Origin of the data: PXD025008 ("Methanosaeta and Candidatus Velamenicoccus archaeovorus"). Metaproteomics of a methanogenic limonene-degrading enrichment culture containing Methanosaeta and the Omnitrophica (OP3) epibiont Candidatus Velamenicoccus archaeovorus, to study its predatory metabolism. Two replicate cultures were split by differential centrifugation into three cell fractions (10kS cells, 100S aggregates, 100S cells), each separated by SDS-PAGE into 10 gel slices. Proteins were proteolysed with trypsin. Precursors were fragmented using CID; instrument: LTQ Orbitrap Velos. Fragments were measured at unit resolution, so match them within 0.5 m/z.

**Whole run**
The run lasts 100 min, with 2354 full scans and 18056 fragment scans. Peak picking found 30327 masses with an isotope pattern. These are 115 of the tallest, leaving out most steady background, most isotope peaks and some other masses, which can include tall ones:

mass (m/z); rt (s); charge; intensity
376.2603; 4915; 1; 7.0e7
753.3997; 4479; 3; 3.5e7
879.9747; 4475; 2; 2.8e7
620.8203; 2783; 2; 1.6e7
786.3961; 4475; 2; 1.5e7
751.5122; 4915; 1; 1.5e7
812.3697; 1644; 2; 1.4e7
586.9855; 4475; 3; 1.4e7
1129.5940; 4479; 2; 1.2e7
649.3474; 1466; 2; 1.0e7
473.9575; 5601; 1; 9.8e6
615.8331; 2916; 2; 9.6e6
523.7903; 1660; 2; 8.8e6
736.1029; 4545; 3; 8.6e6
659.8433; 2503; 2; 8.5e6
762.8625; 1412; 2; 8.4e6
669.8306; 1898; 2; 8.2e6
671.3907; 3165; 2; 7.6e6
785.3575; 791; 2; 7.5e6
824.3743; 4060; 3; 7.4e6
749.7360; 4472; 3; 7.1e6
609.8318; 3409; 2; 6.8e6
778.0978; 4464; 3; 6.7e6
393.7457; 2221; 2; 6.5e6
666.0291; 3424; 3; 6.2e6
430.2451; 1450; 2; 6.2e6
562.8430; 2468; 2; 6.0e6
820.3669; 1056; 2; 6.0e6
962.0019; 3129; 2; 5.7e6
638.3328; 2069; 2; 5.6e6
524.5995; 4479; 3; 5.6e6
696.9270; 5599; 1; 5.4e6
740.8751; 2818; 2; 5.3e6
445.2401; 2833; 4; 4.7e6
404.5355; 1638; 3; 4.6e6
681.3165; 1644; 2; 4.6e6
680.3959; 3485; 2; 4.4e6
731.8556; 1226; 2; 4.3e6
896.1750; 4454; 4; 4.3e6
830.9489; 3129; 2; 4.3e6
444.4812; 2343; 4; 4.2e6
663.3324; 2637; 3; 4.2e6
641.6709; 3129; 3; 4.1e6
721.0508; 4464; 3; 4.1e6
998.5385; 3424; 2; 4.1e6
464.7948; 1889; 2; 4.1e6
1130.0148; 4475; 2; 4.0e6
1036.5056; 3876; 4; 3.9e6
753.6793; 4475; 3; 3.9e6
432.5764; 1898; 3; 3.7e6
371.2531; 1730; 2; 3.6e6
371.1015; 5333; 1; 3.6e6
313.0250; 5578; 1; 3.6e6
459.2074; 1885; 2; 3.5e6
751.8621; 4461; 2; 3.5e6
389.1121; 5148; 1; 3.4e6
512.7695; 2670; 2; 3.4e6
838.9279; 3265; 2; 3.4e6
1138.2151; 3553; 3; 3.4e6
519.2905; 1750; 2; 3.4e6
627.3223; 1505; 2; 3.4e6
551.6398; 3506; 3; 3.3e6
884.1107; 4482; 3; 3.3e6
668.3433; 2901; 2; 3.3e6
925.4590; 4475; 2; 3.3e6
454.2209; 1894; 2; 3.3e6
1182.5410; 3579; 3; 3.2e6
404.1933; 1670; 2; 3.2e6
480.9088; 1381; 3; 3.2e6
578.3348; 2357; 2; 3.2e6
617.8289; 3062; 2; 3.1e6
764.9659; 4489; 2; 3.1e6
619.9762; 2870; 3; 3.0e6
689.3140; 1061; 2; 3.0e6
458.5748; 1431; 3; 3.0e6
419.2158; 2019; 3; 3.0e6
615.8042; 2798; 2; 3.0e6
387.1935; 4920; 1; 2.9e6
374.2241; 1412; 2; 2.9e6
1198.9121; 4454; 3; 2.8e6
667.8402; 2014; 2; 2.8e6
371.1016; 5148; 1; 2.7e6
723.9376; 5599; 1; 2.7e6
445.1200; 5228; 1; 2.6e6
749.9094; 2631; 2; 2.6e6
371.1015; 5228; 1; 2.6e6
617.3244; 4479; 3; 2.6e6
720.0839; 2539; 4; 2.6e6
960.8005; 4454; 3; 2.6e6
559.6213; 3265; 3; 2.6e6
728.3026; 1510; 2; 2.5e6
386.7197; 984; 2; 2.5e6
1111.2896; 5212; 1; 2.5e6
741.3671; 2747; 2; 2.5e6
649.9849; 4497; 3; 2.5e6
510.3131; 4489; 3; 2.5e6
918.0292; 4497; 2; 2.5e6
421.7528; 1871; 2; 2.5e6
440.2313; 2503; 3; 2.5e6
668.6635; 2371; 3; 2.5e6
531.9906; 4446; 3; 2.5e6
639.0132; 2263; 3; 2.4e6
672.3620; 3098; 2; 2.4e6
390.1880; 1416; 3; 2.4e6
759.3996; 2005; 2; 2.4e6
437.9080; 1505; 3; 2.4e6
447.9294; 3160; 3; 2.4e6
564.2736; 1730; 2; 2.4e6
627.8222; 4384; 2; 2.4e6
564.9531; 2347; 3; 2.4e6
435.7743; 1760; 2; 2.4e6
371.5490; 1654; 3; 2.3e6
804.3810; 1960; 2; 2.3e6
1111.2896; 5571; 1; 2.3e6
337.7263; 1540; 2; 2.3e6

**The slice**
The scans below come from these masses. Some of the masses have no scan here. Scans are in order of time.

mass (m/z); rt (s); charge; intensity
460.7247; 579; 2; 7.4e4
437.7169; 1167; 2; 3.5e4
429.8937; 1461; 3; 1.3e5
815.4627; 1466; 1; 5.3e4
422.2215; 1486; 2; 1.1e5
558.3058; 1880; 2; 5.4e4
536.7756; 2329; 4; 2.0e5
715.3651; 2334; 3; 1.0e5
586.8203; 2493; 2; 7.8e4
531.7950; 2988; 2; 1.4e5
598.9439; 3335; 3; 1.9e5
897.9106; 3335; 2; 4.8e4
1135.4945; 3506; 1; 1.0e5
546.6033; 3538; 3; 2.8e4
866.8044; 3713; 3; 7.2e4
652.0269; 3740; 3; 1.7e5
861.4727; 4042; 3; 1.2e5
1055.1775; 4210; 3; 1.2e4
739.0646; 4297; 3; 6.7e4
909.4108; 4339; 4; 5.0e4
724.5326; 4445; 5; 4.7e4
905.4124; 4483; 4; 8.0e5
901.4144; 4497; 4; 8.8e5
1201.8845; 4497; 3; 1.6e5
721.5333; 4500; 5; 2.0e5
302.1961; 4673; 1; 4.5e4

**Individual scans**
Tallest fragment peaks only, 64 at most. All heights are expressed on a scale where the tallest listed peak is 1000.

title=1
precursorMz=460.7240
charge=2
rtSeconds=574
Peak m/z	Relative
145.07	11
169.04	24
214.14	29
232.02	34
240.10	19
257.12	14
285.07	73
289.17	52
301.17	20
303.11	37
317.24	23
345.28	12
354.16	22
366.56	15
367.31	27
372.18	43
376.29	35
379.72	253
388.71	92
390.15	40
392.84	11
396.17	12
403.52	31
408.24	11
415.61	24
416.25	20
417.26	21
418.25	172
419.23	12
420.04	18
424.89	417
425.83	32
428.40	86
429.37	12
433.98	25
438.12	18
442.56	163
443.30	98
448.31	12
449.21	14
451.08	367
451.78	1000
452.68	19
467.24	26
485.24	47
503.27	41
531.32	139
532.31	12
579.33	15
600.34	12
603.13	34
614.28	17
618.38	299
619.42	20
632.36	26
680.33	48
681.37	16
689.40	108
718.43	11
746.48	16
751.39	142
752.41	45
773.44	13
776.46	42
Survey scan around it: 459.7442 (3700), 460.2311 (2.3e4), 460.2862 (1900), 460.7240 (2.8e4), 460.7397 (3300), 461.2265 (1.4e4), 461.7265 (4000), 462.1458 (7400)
Ranked matches:
- SGSASLENR - 99%
Peak annotations: 214.14 = b3-H2O | 232.02 = b3 | 285.07 = b4-H2O | 289.17 = y2 | 303.11 = b4 | 372.18 = b5-H2O | 379.72 = y7-H2O++ | 388.71 = y7++ | 390.15 = b5 | 417.26 = y8++ | 418.25 = y3 | 419.23 = y3 iso1 | 451.78 = precursor-H2O++ | 485.24 = b6-H2O | 503.27 = b6 | 531.32 = y4 | 532.31 = y4 iso1 | 618.38 = y5 | 619.42 = y5 iso1 | 632.36 = b7 | 689.40 = y6 | 776.46 = y7

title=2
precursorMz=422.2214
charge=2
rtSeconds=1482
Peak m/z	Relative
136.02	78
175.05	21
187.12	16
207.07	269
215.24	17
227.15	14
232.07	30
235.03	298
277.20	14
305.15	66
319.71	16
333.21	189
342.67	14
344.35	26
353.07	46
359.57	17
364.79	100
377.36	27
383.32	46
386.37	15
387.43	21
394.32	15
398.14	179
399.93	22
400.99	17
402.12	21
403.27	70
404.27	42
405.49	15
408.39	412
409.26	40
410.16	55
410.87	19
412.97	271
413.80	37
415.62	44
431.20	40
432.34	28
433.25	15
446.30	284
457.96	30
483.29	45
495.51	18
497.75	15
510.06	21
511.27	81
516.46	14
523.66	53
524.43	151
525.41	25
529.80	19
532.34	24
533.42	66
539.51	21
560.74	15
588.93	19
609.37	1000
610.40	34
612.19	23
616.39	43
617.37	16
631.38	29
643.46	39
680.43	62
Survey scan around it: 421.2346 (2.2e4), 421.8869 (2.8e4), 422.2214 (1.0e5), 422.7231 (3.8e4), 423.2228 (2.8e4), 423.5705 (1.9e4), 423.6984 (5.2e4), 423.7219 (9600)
Ranked matches:
- YAYITGR - 99%
Peak annotations: 175.05 = y1 | 207.07 = a2 | 232.07 = y2 | 235.03 = b2 | 305.15 = y5++ | 333.21 = y3 | 398.14 = b3 | 446.30 = y4 | 483.29 = a4 | 511.27 = b4 | 609.37 = y5 | 610.40 = y5 iso1 | 680.43 = y6

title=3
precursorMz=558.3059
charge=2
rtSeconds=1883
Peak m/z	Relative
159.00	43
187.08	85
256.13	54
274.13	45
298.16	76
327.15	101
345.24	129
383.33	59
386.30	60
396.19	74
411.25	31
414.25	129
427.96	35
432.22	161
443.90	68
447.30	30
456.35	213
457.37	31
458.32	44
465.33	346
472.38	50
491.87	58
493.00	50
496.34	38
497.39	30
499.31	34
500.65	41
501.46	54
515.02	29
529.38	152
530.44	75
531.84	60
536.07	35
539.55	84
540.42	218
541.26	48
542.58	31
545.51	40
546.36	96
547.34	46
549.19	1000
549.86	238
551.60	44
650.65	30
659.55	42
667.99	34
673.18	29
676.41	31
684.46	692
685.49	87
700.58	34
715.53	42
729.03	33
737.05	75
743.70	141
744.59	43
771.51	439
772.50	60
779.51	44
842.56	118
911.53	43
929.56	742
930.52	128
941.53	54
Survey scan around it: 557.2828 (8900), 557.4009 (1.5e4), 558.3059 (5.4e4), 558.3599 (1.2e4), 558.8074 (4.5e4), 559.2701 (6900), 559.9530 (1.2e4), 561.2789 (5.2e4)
Ranked matches:
- SVSASPELGIR - 99%
Peak annotations: 187.08 = b2 | 256.13 = b3-H2O | 274.13 = b3 | 327.15 = b4-H2O | 345.24 = b4 or y3 | 414.25 = b5-H2O | 432.22 = b5 | 456.35 = y9-H2O++ | 458.32 = y4 | 465.33 = y9++ | 529.38 = b6 | 549.19 = precursor-H2O++ | 684.46 = y6 | 685.49 = y6 iso1 | 771.51 = y7 | 772.50 = y7 iso1 | 842.56 = y8 | 911.53 = y9-H2O | 929.56 = y9 | 930.52 = y9 iso1 | 941.53 = b10

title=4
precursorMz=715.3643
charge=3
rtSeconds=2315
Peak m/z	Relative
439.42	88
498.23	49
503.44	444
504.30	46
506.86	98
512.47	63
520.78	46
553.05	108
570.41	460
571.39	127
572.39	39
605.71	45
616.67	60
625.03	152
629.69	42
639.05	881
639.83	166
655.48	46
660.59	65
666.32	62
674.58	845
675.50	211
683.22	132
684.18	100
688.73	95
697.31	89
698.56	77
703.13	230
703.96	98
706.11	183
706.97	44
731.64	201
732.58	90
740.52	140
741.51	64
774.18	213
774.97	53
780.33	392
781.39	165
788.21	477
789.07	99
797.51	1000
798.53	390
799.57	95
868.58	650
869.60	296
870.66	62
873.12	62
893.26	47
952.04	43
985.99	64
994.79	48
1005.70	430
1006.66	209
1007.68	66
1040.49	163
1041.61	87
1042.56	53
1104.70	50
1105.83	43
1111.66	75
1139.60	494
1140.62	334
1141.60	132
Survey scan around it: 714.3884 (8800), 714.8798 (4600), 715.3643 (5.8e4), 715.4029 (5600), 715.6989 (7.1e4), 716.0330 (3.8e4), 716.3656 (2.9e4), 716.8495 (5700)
Ranked matches:
- RGMTGYNPYVHAGGIPLGQR - 99%
Peak annotations: 439.42 = b8++ | 503.44 = y10++ | 520.78 = b9++ | 553.05 = y11++ | 570.41 = y5 | 571.39 = y5 iso1 | 639.05 = b11++ | 666.32 = b6 | 674.58 = b12++ | 683.22 = y13++ | 703.13 = b13++ | 731.64 = b14++ | 740.52 = y7 | 741.51 = y7 iso1 | 780.33 = b7 | 781.39 = b7 iso1 | 788.21 = b15++ | 797.51 = y8 | 798.53 = y8 iso1 | 868.58 = y9 | 869.60 = y9 iso1 | 893.26 = b17++ | 994.79 = y19++ | 1005.70 = y10 | 1006.66 = y10 iso1 | 1040.49 = b9 | 1041.61 = b9 iso1 | 1104.70 = y11 | 1105.83 = y11 iso1 | 1139.60 = b10 | 1140.62 = b10 iso1

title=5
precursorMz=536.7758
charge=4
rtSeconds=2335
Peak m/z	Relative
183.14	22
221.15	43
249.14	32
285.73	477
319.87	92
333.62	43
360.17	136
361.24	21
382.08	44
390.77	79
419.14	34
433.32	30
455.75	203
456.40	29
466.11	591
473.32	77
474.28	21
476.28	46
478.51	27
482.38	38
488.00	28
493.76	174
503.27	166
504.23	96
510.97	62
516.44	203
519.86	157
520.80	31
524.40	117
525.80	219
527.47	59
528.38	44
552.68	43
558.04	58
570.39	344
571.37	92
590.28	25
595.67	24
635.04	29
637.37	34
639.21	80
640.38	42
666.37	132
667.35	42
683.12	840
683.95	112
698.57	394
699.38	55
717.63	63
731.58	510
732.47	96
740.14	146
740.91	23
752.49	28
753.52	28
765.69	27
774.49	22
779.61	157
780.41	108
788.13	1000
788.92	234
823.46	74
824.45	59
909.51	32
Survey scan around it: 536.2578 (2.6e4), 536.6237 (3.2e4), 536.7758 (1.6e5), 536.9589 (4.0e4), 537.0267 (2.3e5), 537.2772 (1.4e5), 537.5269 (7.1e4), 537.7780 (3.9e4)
Same neutral mass as scan 4, at another charge and at about the same time. The peaks in common include scan 4's b6, b11++, b14++, b15++, y5 and y13++.
Ranked matches:
- RGMTGYNPYVHAGGIPLGQR - 99%
Peak annotations: 285.73 = y5++ | 360.17 = y3 | 361.24 = y3 iso1 | 455.75 = y13+++ | 473.32 = y4 | 474.28 = y4 iso1 | 493.76 = y14+++ | 503.27 = b5 or y10++ | 525.80 = b15+++ | 570.39 = y5 | 571.37 = y5 iso1 | 639.21 = b11++ | 666.37 = b6 | 667.35 = b6 iso1 | 683.12 = y13++ | 731.58 = b14++ | 740.14 = y14++ | 788.13 = b15++

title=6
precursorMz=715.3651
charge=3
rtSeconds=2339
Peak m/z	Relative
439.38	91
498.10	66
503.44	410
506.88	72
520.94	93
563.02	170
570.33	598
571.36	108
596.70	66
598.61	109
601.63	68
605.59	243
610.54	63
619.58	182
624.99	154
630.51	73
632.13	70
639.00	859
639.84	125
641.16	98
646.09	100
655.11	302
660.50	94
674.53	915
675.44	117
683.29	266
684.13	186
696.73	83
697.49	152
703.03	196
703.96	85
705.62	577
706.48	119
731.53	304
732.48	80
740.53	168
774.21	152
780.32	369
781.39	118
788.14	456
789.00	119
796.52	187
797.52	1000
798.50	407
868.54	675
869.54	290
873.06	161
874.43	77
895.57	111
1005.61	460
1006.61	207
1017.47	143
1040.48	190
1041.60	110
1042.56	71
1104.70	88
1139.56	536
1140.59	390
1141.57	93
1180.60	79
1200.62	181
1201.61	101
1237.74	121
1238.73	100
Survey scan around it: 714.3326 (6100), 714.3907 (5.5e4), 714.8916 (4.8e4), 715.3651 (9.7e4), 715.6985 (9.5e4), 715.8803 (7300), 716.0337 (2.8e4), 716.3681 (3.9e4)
The same neutral mass as scan 5, in a different charge state and at about the same time. Shared peaks include that scan's b11++, b14++, b15++ and y5.
Ranked matches:
- RGMTGYNPYVHAGGIPLGQR - 99%
Peak annotations: 439.38 = b8++ | 503.44 = y10++ | 520.94 = b9++ | 570.33 = y5 | 571.36 = y5 iso1 | 639.00 = b11++ | 674.53 = b12++ | 703.03 = b13++ | 731.53 = b14++ | 740.53 = y7 | 780.32 = b7 | 781.39 = b7 iso1 | 788.14 = b15++ | 797.52 = y8 | 798.50 = y8 iso1 | 868.54 = y9 | 869.54 = y9 iso1 | 1005.61 = y10 | 1006.61 = y10 iso1 | 1040.48 = b9 | 1041.60 = b9 iso1 | 1104.70 = y11 | 1139.56 = b10 | 1140.59 = b10 iso1

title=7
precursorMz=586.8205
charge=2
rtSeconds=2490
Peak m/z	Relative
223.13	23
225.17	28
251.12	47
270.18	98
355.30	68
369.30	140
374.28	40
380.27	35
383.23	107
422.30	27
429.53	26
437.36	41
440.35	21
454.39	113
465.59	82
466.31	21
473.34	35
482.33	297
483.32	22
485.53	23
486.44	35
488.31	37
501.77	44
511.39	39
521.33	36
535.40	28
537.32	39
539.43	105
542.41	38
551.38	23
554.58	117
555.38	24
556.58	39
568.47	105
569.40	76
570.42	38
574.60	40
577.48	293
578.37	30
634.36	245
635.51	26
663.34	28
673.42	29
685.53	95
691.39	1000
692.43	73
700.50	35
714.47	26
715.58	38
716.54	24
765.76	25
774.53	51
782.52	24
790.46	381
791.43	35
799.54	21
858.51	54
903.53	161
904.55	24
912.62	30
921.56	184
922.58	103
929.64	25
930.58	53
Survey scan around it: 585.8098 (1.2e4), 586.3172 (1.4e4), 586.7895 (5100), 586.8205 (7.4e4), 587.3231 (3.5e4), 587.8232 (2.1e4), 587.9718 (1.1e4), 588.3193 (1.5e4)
Ranked matches:
- IGVLVGPN[Deamidated]GSMK - 95%
Peak annotations: 270.18 = b3 | 355.30 = a4 | 383.23 = b4 | 422.30 = y4 | 454.39 = a5 | 482.33 = b5 | 483.32 = b5 iso1 | 511.39 = a6 | 537.32 = y5 | 539.43 = b6 | 634.36 = y6 | 635.51 = y6 iso1 | 673.42 = y7-H2O | 691.39 = y7 | 692.43 = y7 iso1 | 790.46 = y8 | 903.53 = y9 | 904.55 = y9 iso1

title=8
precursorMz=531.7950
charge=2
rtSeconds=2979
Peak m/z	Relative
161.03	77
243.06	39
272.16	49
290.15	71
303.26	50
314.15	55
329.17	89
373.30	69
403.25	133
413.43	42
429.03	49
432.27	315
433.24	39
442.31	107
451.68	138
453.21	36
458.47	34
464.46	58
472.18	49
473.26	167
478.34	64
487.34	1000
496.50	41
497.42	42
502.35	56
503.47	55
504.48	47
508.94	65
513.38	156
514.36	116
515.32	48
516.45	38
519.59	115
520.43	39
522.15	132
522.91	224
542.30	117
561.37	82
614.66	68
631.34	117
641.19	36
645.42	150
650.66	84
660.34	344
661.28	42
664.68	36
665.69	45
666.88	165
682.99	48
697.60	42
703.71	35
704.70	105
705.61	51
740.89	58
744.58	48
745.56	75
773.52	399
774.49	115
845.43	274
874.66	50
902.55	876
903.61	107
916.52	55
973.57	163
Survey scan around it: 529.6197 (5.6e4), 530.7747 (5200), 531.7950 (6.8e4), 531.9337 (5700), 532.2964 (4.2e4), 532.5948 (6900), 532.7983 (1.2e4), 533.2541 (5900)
Ranked matches:
- KFGVEVLEAA - 95%
Peak annotations: 161.03 = y2 | 272.16 = y3-H2O | 290.15 = y3 | 403.25 = y4 | 432.27 = b4 | 433.24 = b4 iso1 | 487.34 = b9++ | 502.35 = y5 | 522.91 = precursor-H2O++ | 561.37 = b5 | 631.34 = y6 | 660.34 = b6 | 661.28 = b6 iso1 | 773.52 = b7 | 774.49 = b7 iso1 | 902.55 = b8 | 903.61 = b8 iso1 | 916.52 = y9-H2O | 973.57 = b9

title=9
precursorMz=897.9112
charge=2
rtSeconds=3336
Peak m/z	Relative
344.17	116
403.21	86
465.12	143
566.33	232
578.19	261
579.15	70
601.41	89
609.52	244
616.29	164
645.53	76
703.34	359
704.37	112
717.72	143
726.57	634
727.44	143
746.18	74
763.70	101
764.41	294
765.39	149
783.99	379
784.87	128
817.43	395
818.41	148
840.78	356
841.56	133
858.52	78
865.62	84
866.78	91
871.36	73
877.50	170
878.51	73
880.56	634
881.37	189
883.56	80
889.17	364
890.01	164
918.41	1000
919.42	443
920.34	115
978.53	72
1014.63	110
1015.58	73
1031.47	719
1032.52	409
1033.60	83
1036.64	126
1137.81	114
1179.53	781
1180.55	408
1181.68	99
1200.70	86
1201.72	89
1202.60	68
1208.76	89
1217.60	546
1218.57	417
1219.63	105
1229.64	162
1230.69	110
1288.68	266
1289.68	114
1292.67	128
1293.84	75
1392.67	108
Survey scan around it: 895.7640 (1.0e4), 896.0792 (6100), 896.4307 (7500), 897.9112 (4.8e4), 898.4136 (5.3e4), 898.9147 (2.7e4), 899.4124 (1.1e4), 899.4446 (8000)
Ranked matches:
- DIDYAWITNHYNNR - 99%
Peak annotations: 344.17 = b3 | 403.21 = y3 | 566.33 = y4 | 578.19 = b5 | 579.15 = b5 iso1 | 609.52 = y9++ | 703.34 = y5 | 704.37 = y5 iso1 | 726.57 = y11++ | 764.41 = b6 | 765.39 = b6 iso1 | 783.99 = y12++ | 817.43 = y6 | 818.41 = y6 iso1 | 840.78 = y13++ | 877.50 = b7 | 878.51 = b7 iso1 | 889.17 = precursor-H2O++ | 918.41 = y7 | 919.42 = y7 iso1 | 978.53 = b8 | 1031.47 = y8 | 1032.52 = y8 iso1 | 1217.60 = y9 | 1218.57 = y9 iso1 | 1229.64 = b10 | 1230.69 = b10 iso1 | 1288.68 = y10 | 1289.68 = y10 iso1 | 1392.67 = b11

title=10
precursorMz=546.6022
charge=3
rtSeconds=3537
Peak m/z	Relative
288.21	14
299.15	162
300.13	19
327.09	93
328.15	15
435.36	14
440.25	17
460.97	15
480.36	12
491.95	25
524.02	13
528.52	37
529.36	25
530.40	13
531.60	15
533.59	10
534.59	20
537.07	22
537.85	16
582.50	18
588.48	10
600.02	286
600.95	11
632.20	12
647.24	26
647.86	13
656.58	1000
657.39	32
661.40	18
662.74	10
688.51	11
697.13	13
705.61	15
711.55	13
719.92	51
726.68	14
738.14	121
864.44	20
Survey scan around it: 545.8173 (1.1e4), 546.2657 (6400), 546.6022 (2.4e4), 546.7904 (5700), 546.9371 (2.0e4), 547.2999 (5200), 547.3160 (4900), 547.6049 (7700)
Ranked matches:
- YYITDREDFLFR - 90%
Peak annotations: 299.15 = a2 | 327.09 = b2 | 491.95 = y7++ | 600.02 = y9++ | 656.58 = y10++ | 738.14 = y11++

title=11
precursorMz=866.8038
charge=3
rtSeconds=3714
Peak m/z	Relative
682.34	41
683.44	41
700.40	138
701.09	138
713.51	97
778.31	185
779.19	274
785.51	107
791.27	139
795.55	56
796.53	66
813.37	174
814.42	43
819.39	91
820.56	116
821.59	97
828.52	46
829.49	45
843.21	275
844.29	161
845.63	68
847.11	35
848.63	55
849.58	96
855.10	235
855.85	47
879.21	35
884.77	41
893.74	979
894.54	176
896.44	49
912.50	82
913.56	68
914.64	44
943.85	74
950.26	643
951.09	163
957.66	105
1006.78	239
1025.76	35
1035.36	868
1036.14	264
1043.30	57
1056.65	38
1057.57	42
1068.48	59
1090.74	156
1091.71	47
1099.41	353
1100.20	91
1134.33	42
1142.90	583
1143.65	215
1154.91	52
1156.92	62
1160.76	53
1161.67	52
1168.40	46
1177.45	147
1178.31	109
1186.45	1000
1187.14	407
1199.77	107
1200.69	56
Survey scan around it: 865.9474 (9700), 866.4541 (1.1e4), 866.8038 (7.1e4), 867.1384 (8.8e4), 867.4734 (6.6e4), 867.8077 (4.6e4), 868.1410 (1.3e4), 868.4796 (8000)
Ranked matches:
- NLSSQGLITERPM[Oxidation]VVIMPLNEIK - 98%
Peak annotations: 682.34 = b7-H2O | 700.40 = b7 or y12++ | 713.51 = y6 or b13-H2O++ | 778.31 = y13++ | 791.27 = y21+++ | 813.37 = b8 | 814.42 = b8 iso1 | 843.21 = y14++ | 893.74 = y15++ | 896.44 = b9-H2O | 950.26 = y16++ | 957.66 = y8 | 1006.78 = y17++ | 1035.36 = y18++ | 1056.65 = y9 | 1099.41 = y19++ | 1142.90 = y20++ | 1186.45 = y21++ | 1199.77 = b11 | 1200.69 = b11 iso1

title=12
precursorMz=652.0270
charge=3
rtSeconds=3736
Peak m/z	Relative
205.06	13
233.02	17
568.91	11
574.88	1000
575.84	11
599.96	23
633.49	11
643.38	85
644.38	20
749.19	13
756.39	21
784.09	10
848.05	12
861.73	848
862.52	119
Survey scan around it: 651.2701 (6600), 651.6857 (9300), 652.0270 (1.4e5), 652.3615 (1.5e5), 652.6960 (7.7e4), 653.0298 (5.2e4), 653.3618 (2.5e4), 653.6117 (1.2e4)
Ranked matches:
- TMPQAEALDKILPTLGQK - 60%
Peak annotations: 233.02 = b2 | 574.88 = y16+++ | 599.96 = b11++ | 643.38 = y6 | 644.38 = y6 iso1 | 756.39 = y7 | 861.73 = y16++

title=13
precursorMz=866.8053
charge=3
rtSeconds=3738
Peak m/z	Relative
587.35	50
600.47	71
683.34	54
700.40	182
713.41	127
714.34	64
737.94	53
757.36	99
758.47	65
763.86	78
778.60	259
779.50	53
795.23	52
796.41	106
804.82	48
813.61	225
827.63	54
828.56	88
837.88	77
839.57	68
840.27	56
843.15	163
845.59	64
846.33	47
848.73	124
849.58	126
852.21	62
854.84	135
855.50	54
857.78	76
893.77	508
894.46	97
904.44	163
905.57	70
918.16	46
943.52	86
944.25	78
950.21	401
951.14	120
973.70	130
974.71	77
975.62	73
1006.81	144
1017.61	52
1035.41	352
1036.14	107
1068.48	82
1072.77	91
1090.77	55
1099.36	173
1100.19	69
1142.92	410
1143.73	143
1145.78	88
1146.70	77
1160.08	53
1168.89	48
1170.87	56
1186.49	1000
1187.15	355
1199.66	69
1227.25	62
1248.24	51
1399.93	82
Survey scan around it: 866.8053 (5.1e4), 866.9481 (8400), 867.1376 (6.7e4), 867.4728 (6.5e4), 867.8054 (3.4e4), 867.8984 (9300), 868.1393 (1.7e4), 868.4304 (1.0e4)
The same precursor as scan 11 and at about the same time. A modification may sit on another residue here, which would move the fragments between the two sites. Recurring here: scan 11's y14++, y15++, y16++, y17++, y18++, y19++, y20++ and y21++.
Ranked matches:
- NLSSQGLITERPMVVIM[Oxidation]PLNEIK - 99%
Peak annotations: 587.35 = b6 | 600.47 = b11++ | 700.40 = b7 or y12++ | 713.41 = y6 | 714.34 = y6 iso1 | 778.60 = y13++ | 813.61 = b8 or b15++ | 843.15 = y14++ | 893.77 = y15++ | 943.52 = b17++ | 950.21 = y16++ | 973.70 = y8 | 974.71 = y8 iso1 | 1006.81 = y17++ | 1035.41 = y18++ | 1072.77 = y9 | 1099.36 = y19++ | 1142.92 = y20++ | 1186.49 = y21++ | 1199.66 = b11 | 1399.93 = y12

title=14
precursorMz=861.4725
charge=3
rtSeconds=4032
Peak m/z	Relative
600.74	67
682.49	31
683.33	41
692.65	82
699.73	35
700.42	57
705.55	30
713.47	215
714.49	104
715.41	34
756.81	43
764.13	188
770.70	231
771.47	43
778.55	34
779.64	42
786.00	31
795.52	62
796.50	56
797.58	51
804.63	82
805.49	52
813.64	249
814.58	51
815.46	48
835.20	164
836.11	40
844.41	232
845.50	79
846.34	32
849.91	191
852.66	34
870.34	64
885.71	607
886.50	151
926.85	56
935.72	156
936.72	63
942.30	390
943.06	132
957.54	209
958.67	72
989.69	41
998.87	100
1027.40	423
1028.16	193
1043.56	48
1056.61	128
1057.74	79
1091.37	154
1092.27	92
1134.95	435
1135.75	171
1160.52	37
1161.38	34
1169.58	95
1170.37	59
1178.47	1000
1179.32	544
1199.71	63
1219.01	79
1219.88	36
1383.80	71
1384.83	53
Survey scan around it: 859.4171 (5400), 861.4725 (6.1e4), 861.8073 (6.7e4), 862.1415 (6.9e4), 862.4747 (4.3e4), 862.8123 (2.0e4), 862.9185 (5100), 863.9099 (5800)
Compared with scan 11, this peptide measures about 15.99 Da lighter. Shared peaks include scan 11's b11, y8 and y9. Shifted by that mass, divided by the ion's charge: that scan's y13++ to 770.70, y14++ to 835.20, y15++ to 885.71, y16++ to 942.30, y17++ to 998.87.
Ranked matches:
- NLSSQGLITERPMVVIMPLNEIK - 99%
Peak annotations: 692.65 = y12++ | 700.42 = b7 | 713.47 = y6 | 764.13 = b14++ | 770.70 = y13++ | 795.52 = b8-H2O | 804.63 = b15-H2O++ | 813.64 = b15++ | 835.20 = y14++ | 844.41 = y7 | 845.50 = y7 iso1 | 885.71 = y15++ | 935.72 = b17++ | 942.30 = y16++ | 957.54 = y8 | 958.67 = y8 iso1 | 998.87 = y17++ | 1027.40 = y18++ | 1043.56 = b10 | 1056.61 = y9 | 1057.74 = y9 iso1 | 1091.37 = y19++ | 1134.95 = y20++ | 1178.47 = y21++ | 1199.71 = b11 | 1383.80 = y12 | 1384.83 = y12 iso1

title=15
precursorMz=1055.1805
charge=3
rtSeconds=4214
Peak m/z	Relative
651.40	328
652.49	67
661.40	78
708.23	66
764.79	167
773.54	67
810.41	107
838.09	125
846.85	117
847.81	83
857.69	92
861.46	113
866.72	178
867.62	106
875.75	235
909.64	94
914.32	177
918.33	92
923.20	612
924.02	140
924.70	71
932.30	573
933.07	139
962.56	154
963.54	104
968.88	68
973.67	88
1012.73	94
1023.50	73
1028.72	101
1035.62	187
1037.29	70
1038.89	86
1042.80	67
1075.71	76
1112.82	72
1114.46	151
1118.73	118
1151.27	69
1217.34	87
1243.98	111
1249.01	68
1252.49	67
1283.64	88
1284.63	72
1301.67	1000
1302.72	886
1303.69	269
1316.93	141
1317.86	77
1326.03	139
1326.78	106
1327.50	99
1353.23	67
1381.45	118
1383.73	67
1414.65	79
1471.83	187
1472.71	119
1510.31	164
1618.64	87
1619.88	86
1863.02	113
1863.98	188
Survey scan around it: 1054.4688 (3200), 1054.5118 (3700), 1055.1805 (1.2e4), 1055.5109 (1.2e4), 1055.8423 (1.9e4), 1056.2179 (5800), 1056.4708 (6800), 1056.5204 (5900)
Ranked matches: unassigned

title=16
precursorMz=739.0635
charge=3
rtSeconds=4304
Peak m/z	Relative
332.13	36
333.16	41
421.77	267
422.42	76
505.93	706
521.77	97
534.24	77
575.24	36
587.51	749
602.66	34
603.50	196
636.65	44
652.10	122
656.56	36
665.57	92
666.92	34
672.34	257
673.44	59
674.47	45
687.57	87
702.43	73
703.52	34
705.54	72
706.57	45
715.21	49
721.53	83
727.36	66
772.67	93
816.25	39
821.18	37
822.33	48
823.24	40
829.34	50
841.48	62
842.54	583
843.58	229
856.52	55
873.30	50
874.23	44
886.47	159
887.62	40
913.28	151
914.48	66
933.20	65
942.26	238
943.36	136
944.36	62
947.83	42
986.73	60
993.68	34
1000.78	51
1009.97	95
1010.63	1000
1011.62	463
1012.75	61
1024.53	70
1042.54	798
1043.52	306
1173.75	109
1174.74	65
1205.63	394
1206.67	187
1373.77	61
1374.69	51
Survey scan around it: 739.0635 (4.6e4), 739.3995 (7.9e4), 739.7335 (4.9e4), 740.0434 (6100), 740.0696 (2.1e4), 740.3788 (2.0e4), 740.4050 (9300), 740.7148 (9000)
Ranked matches: no confident match

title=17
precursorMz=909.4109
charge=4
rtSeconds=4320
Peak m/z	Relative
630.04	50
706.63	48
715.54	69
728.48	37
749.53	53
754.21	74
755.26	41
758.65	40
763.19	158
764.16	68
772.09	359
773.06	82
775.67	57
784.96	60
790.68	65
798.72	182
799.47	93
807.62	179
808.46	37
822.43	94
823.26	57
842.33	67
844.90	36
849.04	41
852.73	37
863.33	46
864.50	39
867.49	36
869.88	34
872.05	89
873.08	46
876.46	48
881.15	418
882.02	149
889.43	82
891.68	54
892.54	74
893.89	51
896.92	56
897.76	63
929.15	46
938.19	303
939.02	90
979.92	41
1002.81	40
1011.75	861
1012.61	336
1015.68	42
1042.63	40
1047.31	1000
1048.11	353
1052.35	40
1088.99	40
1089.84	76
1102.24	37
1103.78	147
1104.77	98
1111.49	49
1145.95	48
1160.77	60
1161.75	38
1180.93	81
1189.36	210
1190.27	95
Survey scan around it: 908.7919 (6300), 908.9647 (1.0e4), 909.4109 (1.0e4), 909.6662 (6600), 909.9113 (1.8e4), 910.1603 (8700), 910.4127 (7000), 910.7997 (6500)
Ranked matches:
- YYHVNADM[Oxidation]TFGNLAFNPDDYHAAVDEVIAAM[Oxidation]K - 90%
Peak annotations: 772.09 = b13++ | 807.62 = b14++ | 863.33 = b7 | 872.05 = y16-H2O++ or b15-H2O++ | 881.15 = y16++ or b15++ | 892.54 = y8 | 938.19 = y17++ or b16++ | 1011.75 = y18++ | 1047.31 = y19++ | 1103.78 = y20++ or y30+++ | 1111.49 = b9 | 1189.36 = y22++

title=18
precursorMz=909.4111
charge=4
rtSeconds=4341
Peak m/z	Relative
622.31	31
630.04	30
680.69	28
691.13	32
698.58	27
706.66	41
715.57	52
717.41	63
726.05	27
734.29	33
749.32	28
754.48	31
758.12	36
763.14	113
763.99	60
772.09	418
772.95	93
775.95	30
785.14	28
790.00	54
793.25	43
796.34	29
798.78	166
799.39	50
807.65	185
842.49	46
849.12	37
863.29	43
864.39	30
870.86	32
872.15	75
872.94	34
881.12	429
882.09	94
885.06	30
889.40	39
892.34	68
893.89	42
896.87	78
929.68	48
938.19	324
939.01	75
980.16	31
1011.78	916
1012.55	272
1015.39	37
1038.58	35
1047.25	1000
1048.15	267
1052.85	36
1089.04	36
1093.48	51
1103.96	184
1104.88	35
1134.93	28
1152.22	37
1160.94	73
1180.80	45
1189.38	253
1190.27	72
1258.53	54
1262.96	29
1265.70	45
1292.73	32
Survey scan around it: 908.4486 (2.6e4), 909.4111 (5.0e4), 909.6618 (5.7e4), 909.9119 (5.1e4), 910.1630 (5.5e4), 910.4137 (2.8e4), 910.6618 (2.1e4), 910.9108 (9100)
The same precursor as scan 17 and at about the same time. Shared peaks include that scan's b7, b13++, b14++, y8, y18++, y19++ and y22++.
Ranked matches:
- YYHVNADM[Oxidation]TFGNLAFNPDDYHAAVDEVIAAM[Oxidation]K - 90%
Peak annotations: 772.09 = b13++ | 807.65 = b14++ | 863.29 = b7 | 864.39 = b7 iso1 | 881.12 = y16++ or b15++ | 892.34 = y8 | 938.19 = y17++ or b16++ | 1011.78 = y18++ | 1047.25 = y19++ | 1103.96 = y20++ or y30+++ | 1189.38 = y22++ | 1258.53 = b10

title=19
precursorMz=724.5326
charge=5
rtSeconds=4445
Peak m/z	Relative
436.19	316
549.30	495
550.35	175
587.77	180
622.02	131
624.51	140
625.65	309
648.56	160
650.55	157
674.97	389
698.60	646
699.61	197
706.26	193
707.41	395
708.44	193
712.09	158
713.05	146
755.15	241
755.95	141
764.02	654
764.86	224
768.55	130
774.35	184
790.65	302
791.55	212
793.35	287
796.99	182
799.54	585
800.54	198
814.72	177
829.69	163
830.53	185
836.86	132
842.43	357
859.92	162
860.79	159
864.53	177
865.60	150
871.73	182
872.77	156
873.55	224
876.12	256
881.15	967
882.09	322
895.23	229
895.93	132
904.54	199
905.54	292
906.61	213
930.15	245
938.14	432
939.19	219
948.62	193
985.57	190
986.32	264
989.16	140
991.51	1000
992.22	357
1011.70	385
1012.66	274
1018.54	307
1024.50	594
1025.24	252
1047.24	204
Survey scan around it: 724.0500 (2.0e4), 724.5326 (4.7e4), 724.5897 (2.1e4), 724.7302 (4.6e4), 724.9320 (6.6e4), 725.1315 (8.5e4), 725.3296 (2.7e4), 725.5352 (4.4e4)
Against scan 17, the neutral mass is about 15.99 Da lighter. Recurring here: that scan's y18++ and y19++. Moved by the same mass, divided by the ion's charge: scan 17's b13++ to 764.02, b14++ to 799.54.
Ranked matches:
- YYHVNADMTFGNLAFNPDDYHAAVDEVIAAM[Oxidation]K - 90%
Peak annotations: 436.19 = y4 | 549.30 = y5 | 550.35 = y5 iso1 | 622.02 = b10++ | 625.65 = y17+++ | 648.56 = y6 | 650.55 = b11++ | 674.97 = y18+++ | 698.60 = y19+++ | 707.41 = b12++ | 764.02 = b13++ | 799.54 = b14++ | 842.43 = y23+++ | 881.15 = y16++ | 930.15 = b16++ | 938.14 = y17++ | 991.51 = y9 | 1011.70 = y18++ | 1024.50 = b27+++ | 1047.24 = y19++

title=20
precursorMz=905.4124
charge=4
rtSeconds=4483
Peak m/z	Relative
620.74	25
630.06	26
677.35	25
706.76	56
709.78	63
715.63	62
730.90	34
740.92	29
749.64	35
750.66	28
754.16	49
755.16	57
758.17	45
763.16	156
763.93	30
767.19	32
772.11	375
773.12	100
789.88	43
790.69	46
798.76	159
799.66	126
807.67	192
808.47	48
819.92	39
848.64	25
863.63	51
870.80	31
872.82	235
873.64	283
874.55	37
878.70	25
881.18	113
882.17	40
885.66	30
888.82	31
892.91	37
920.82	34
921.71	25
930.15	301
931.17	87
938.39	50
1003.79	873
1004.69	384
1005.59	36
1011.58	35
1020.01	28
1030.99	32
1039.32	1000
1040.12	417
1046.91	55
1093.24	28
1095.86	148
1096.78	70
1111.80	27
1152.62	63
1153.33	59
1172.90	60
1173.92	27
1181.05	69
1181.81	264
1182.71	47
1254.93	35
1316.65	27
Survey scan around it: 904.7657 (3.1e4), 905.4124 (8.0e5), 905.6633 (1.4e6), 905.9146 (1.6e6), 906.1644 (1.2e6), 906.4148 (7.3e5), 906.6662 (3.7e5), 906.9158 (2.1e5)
Against scan 17, this peptide measures about 15.99 Da lighter. Recurring here: that scan's b13++ and b14++. Moved by the same mass, divided by the ion's charge: that scan's y18++ to 1003.79, y19++ to 1039.32, y22++ to 1181.05.
Ranked matches:
- YYHVNADM[Oxidation]TFGNLAFNPDDYHAAVDEVIAAMK - 95%
Peak annotations: 677.35 = b5 | 772.11 = b13++ | 807.67 = b14++ | 872.82 = y16++ | 881.18 = b15++ | 930.15 = y17++ | 1003.79 = y18++ | 1039.32 = y19++ | 1095.86 = y20++ | 1181.05 = y22++

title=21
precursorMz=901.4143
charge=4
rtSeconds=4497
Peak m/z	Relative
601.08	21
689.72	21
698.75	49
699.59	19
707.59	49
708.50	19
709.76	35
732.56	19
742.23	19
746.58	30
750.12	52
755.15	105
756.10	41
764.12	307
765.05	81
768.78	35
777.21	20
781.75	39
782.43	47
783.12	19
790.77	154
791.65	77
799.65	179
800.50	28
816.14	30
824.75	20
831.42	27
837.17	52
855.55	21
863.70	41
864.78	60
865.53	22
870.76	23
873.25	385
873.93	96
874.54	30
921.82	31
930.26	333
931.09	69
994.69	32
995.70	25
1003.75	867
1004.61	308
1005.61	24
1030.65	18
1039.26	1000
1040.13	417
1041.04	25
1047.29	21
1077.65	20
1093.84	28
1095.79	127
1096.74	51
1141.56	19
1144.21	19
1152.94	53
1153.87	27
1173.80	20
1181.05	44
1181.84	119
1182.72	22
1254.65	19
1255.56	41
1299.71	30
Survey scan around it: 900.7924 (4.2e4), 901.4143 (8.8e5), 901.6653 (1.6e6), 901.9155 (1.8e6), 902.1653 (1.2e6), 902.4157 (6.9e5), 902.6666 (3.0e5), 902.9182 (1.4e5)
Relative to scan 20, the neutral mass is about 15.99 Da lighter. Shared peaks include scan 20's y16++, y18++, y19++, y20++ and y22++. Shifted by that mass, divided by the ion's charge: that scan's b13++ to 764.12, b14++ to 799.65.
Ranked matches:
- YYHVNADMTFGNLAFNPDDYHAAVDEVIAAMK - 90%
Peak annotations: 764.12 = b13++ | 799.65 = b14++ | 873.25 = y16++ | 930.26 = y17++ or b16++ | 1003.75 = y18++ | 1039.26 = y19++ | 1095.79 = y20++ | 1181.05 = y22++ | 1299.71 = b11

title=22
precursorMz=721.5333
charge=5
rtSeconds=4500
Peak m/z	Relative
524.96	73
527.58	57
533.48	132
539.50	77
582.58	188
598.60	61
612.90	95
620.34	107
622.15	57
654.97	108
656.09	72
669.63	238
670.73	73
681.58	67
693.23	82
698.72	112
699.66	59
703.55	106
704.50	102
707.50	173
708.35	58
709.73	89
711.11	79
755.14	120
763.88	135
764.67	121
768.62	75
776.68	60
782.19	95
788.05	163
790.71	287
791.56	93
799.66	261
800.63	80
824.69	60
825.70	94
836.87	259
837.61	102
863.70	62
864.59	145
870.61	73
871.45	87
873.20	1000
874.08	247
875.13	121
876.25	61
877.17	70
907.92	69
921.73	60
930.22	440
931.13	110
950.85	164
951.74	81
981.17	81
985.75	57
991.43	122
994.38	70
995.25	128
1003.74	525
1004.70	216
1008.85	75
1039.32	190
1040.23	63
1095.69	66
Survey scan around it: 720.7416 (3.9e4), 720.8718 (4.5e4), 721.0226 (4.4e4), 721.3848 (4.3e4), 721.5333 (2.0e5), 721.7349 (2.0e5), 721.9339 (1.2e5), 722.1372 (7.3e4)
Ranked matches:
- YYHVNADMTFGNLAFNPDDYHAAVDEVIAAMK selected as M+1 - 95%
Peak annotations: 533.48 = y5 | 693.23 = y19+++ | 707.50 = b12++ | 763.88 = b13++ | 799.66 = b14++ | 873.20 = y16++ | 930.22 = y17++ or b16++ | 994.38 = b8 | 1003.74 = y18++ | 1039.32 = y19++

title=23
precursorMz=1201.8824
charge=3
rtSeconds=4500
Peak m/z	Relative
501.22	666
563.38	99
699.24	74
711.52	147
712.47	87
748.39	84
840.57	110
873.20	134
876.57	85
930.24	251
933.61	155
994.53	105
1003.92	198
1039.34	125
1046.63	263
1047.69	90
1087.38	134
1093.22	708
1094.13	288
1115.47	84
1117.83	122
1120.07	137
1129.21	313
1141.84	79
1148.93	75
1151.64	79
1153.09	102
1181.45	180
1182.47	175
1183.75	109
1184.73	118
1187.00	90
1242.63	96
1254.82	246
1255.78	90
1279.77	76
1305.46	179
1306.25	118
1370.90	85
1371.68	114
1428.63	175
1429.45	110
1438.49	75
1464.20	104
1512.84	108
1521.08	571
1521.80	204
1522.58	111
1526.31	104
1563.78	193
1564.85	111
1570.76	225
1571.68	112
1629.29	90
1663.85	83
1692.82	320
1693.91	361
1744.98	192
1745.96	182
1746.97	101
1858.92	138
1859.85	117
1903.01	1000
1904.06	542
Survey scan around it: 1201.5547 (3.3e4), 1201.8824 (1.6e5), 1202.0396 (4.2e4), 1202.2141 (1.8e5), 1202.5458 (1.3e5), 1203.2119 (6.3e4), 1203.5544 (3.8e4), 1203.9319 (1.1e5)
Ranked matches:
- YYHVNADMTFGNLAFN[Deamidated]PDDYHAAVDEVIAAMK - 35%
- YYHVNADMTFGN[Deamidated]LAFNPDDYHAAVDEVIAAMK - 10%
The site of the modification is ambiguous.
Peak annotations (best match): 563.38 = b4 | 748.39 = b6 | 873.20 = y16++ or b15++ | 876.57 = y8 | 994.53 = b8 | 1003.92 = y18++ | 1046.63 = y10 | 1047.69 = y10 iso1 | 1087.38 = y20-H2O++ or y30-H2O+++ | 1093.22 = y30+++ | 1117.83 = y11 | 1141.84 = y31-H2O+++ | 1153.09 = y21++ | 1242.63 = b10 | 1254.82 = y12 | 1255.78 = y12 iso1 | 1279.77 = b22++ | 1428.63 = y26++ | 1464.20 = y27++ | 1521.08 = y28++ | 1570.76 = y29++ | 1663.85 = b30++ | 1744.98 = y16 or b15

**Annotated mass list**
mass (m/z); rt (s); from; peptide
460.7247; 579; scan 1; SGSASLENR
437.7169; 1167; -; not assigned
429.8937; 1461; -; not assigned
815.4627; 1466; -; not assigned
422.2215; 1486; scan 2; YAYITGR
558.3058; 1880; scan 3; SVSASPELGIR
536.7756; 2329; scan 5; RGMTGYNPYVHAGGIPLGQR
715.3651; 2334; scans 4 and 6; RGMTGYNPYVHAGGIPLGQR
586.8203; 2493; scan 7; IGVLVGPN[Deamidated]GSMK
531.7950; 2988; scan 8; KFGVEVLEAA
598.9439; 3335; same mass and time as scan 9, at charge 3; DIDYAWITNHYNNR
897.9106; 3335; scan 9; DIDYAWITNHYNNR
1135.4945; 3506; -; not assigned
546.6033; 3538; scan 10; YYITDREDFLFR
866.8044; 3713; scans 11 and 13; NLSSQGLITERPMVVIM[Oxidation]PLNEIK
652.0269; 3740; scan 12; TMPQAEALDKILPTLGQK (uncertain)
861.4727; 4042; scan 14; NLSSQGLITERPMVVIMPLNEIK
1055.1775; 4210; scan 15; not assigned
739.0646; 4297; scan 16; not assigned
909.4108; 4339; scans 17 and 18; YYHVNADM[Oxidation]TFGNLAFNPDDYHAAVDEVIAAM[Oxidation]K
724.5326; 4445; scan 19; YYHVNADMTFGNLAFNPDDYHAAVDEVIAAM[Oxidation]K
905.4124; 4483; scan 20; YYHVNADM[Oxidation]TFGNLAFNPDDYHAAVDEVIAAMK
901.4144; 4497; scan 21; YYHVNADMTFGNLAFNPDDYHAAVDEVIAAMK
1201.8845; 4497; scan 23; YYHVNADMTFGNLAFN[Deamidated]PDDYHAAVDEVIAAMK (only a guess)
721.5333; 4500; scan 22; YYHVNADMTFGNLAFNPDDYHAAVDEVIAAMK selected as M+1
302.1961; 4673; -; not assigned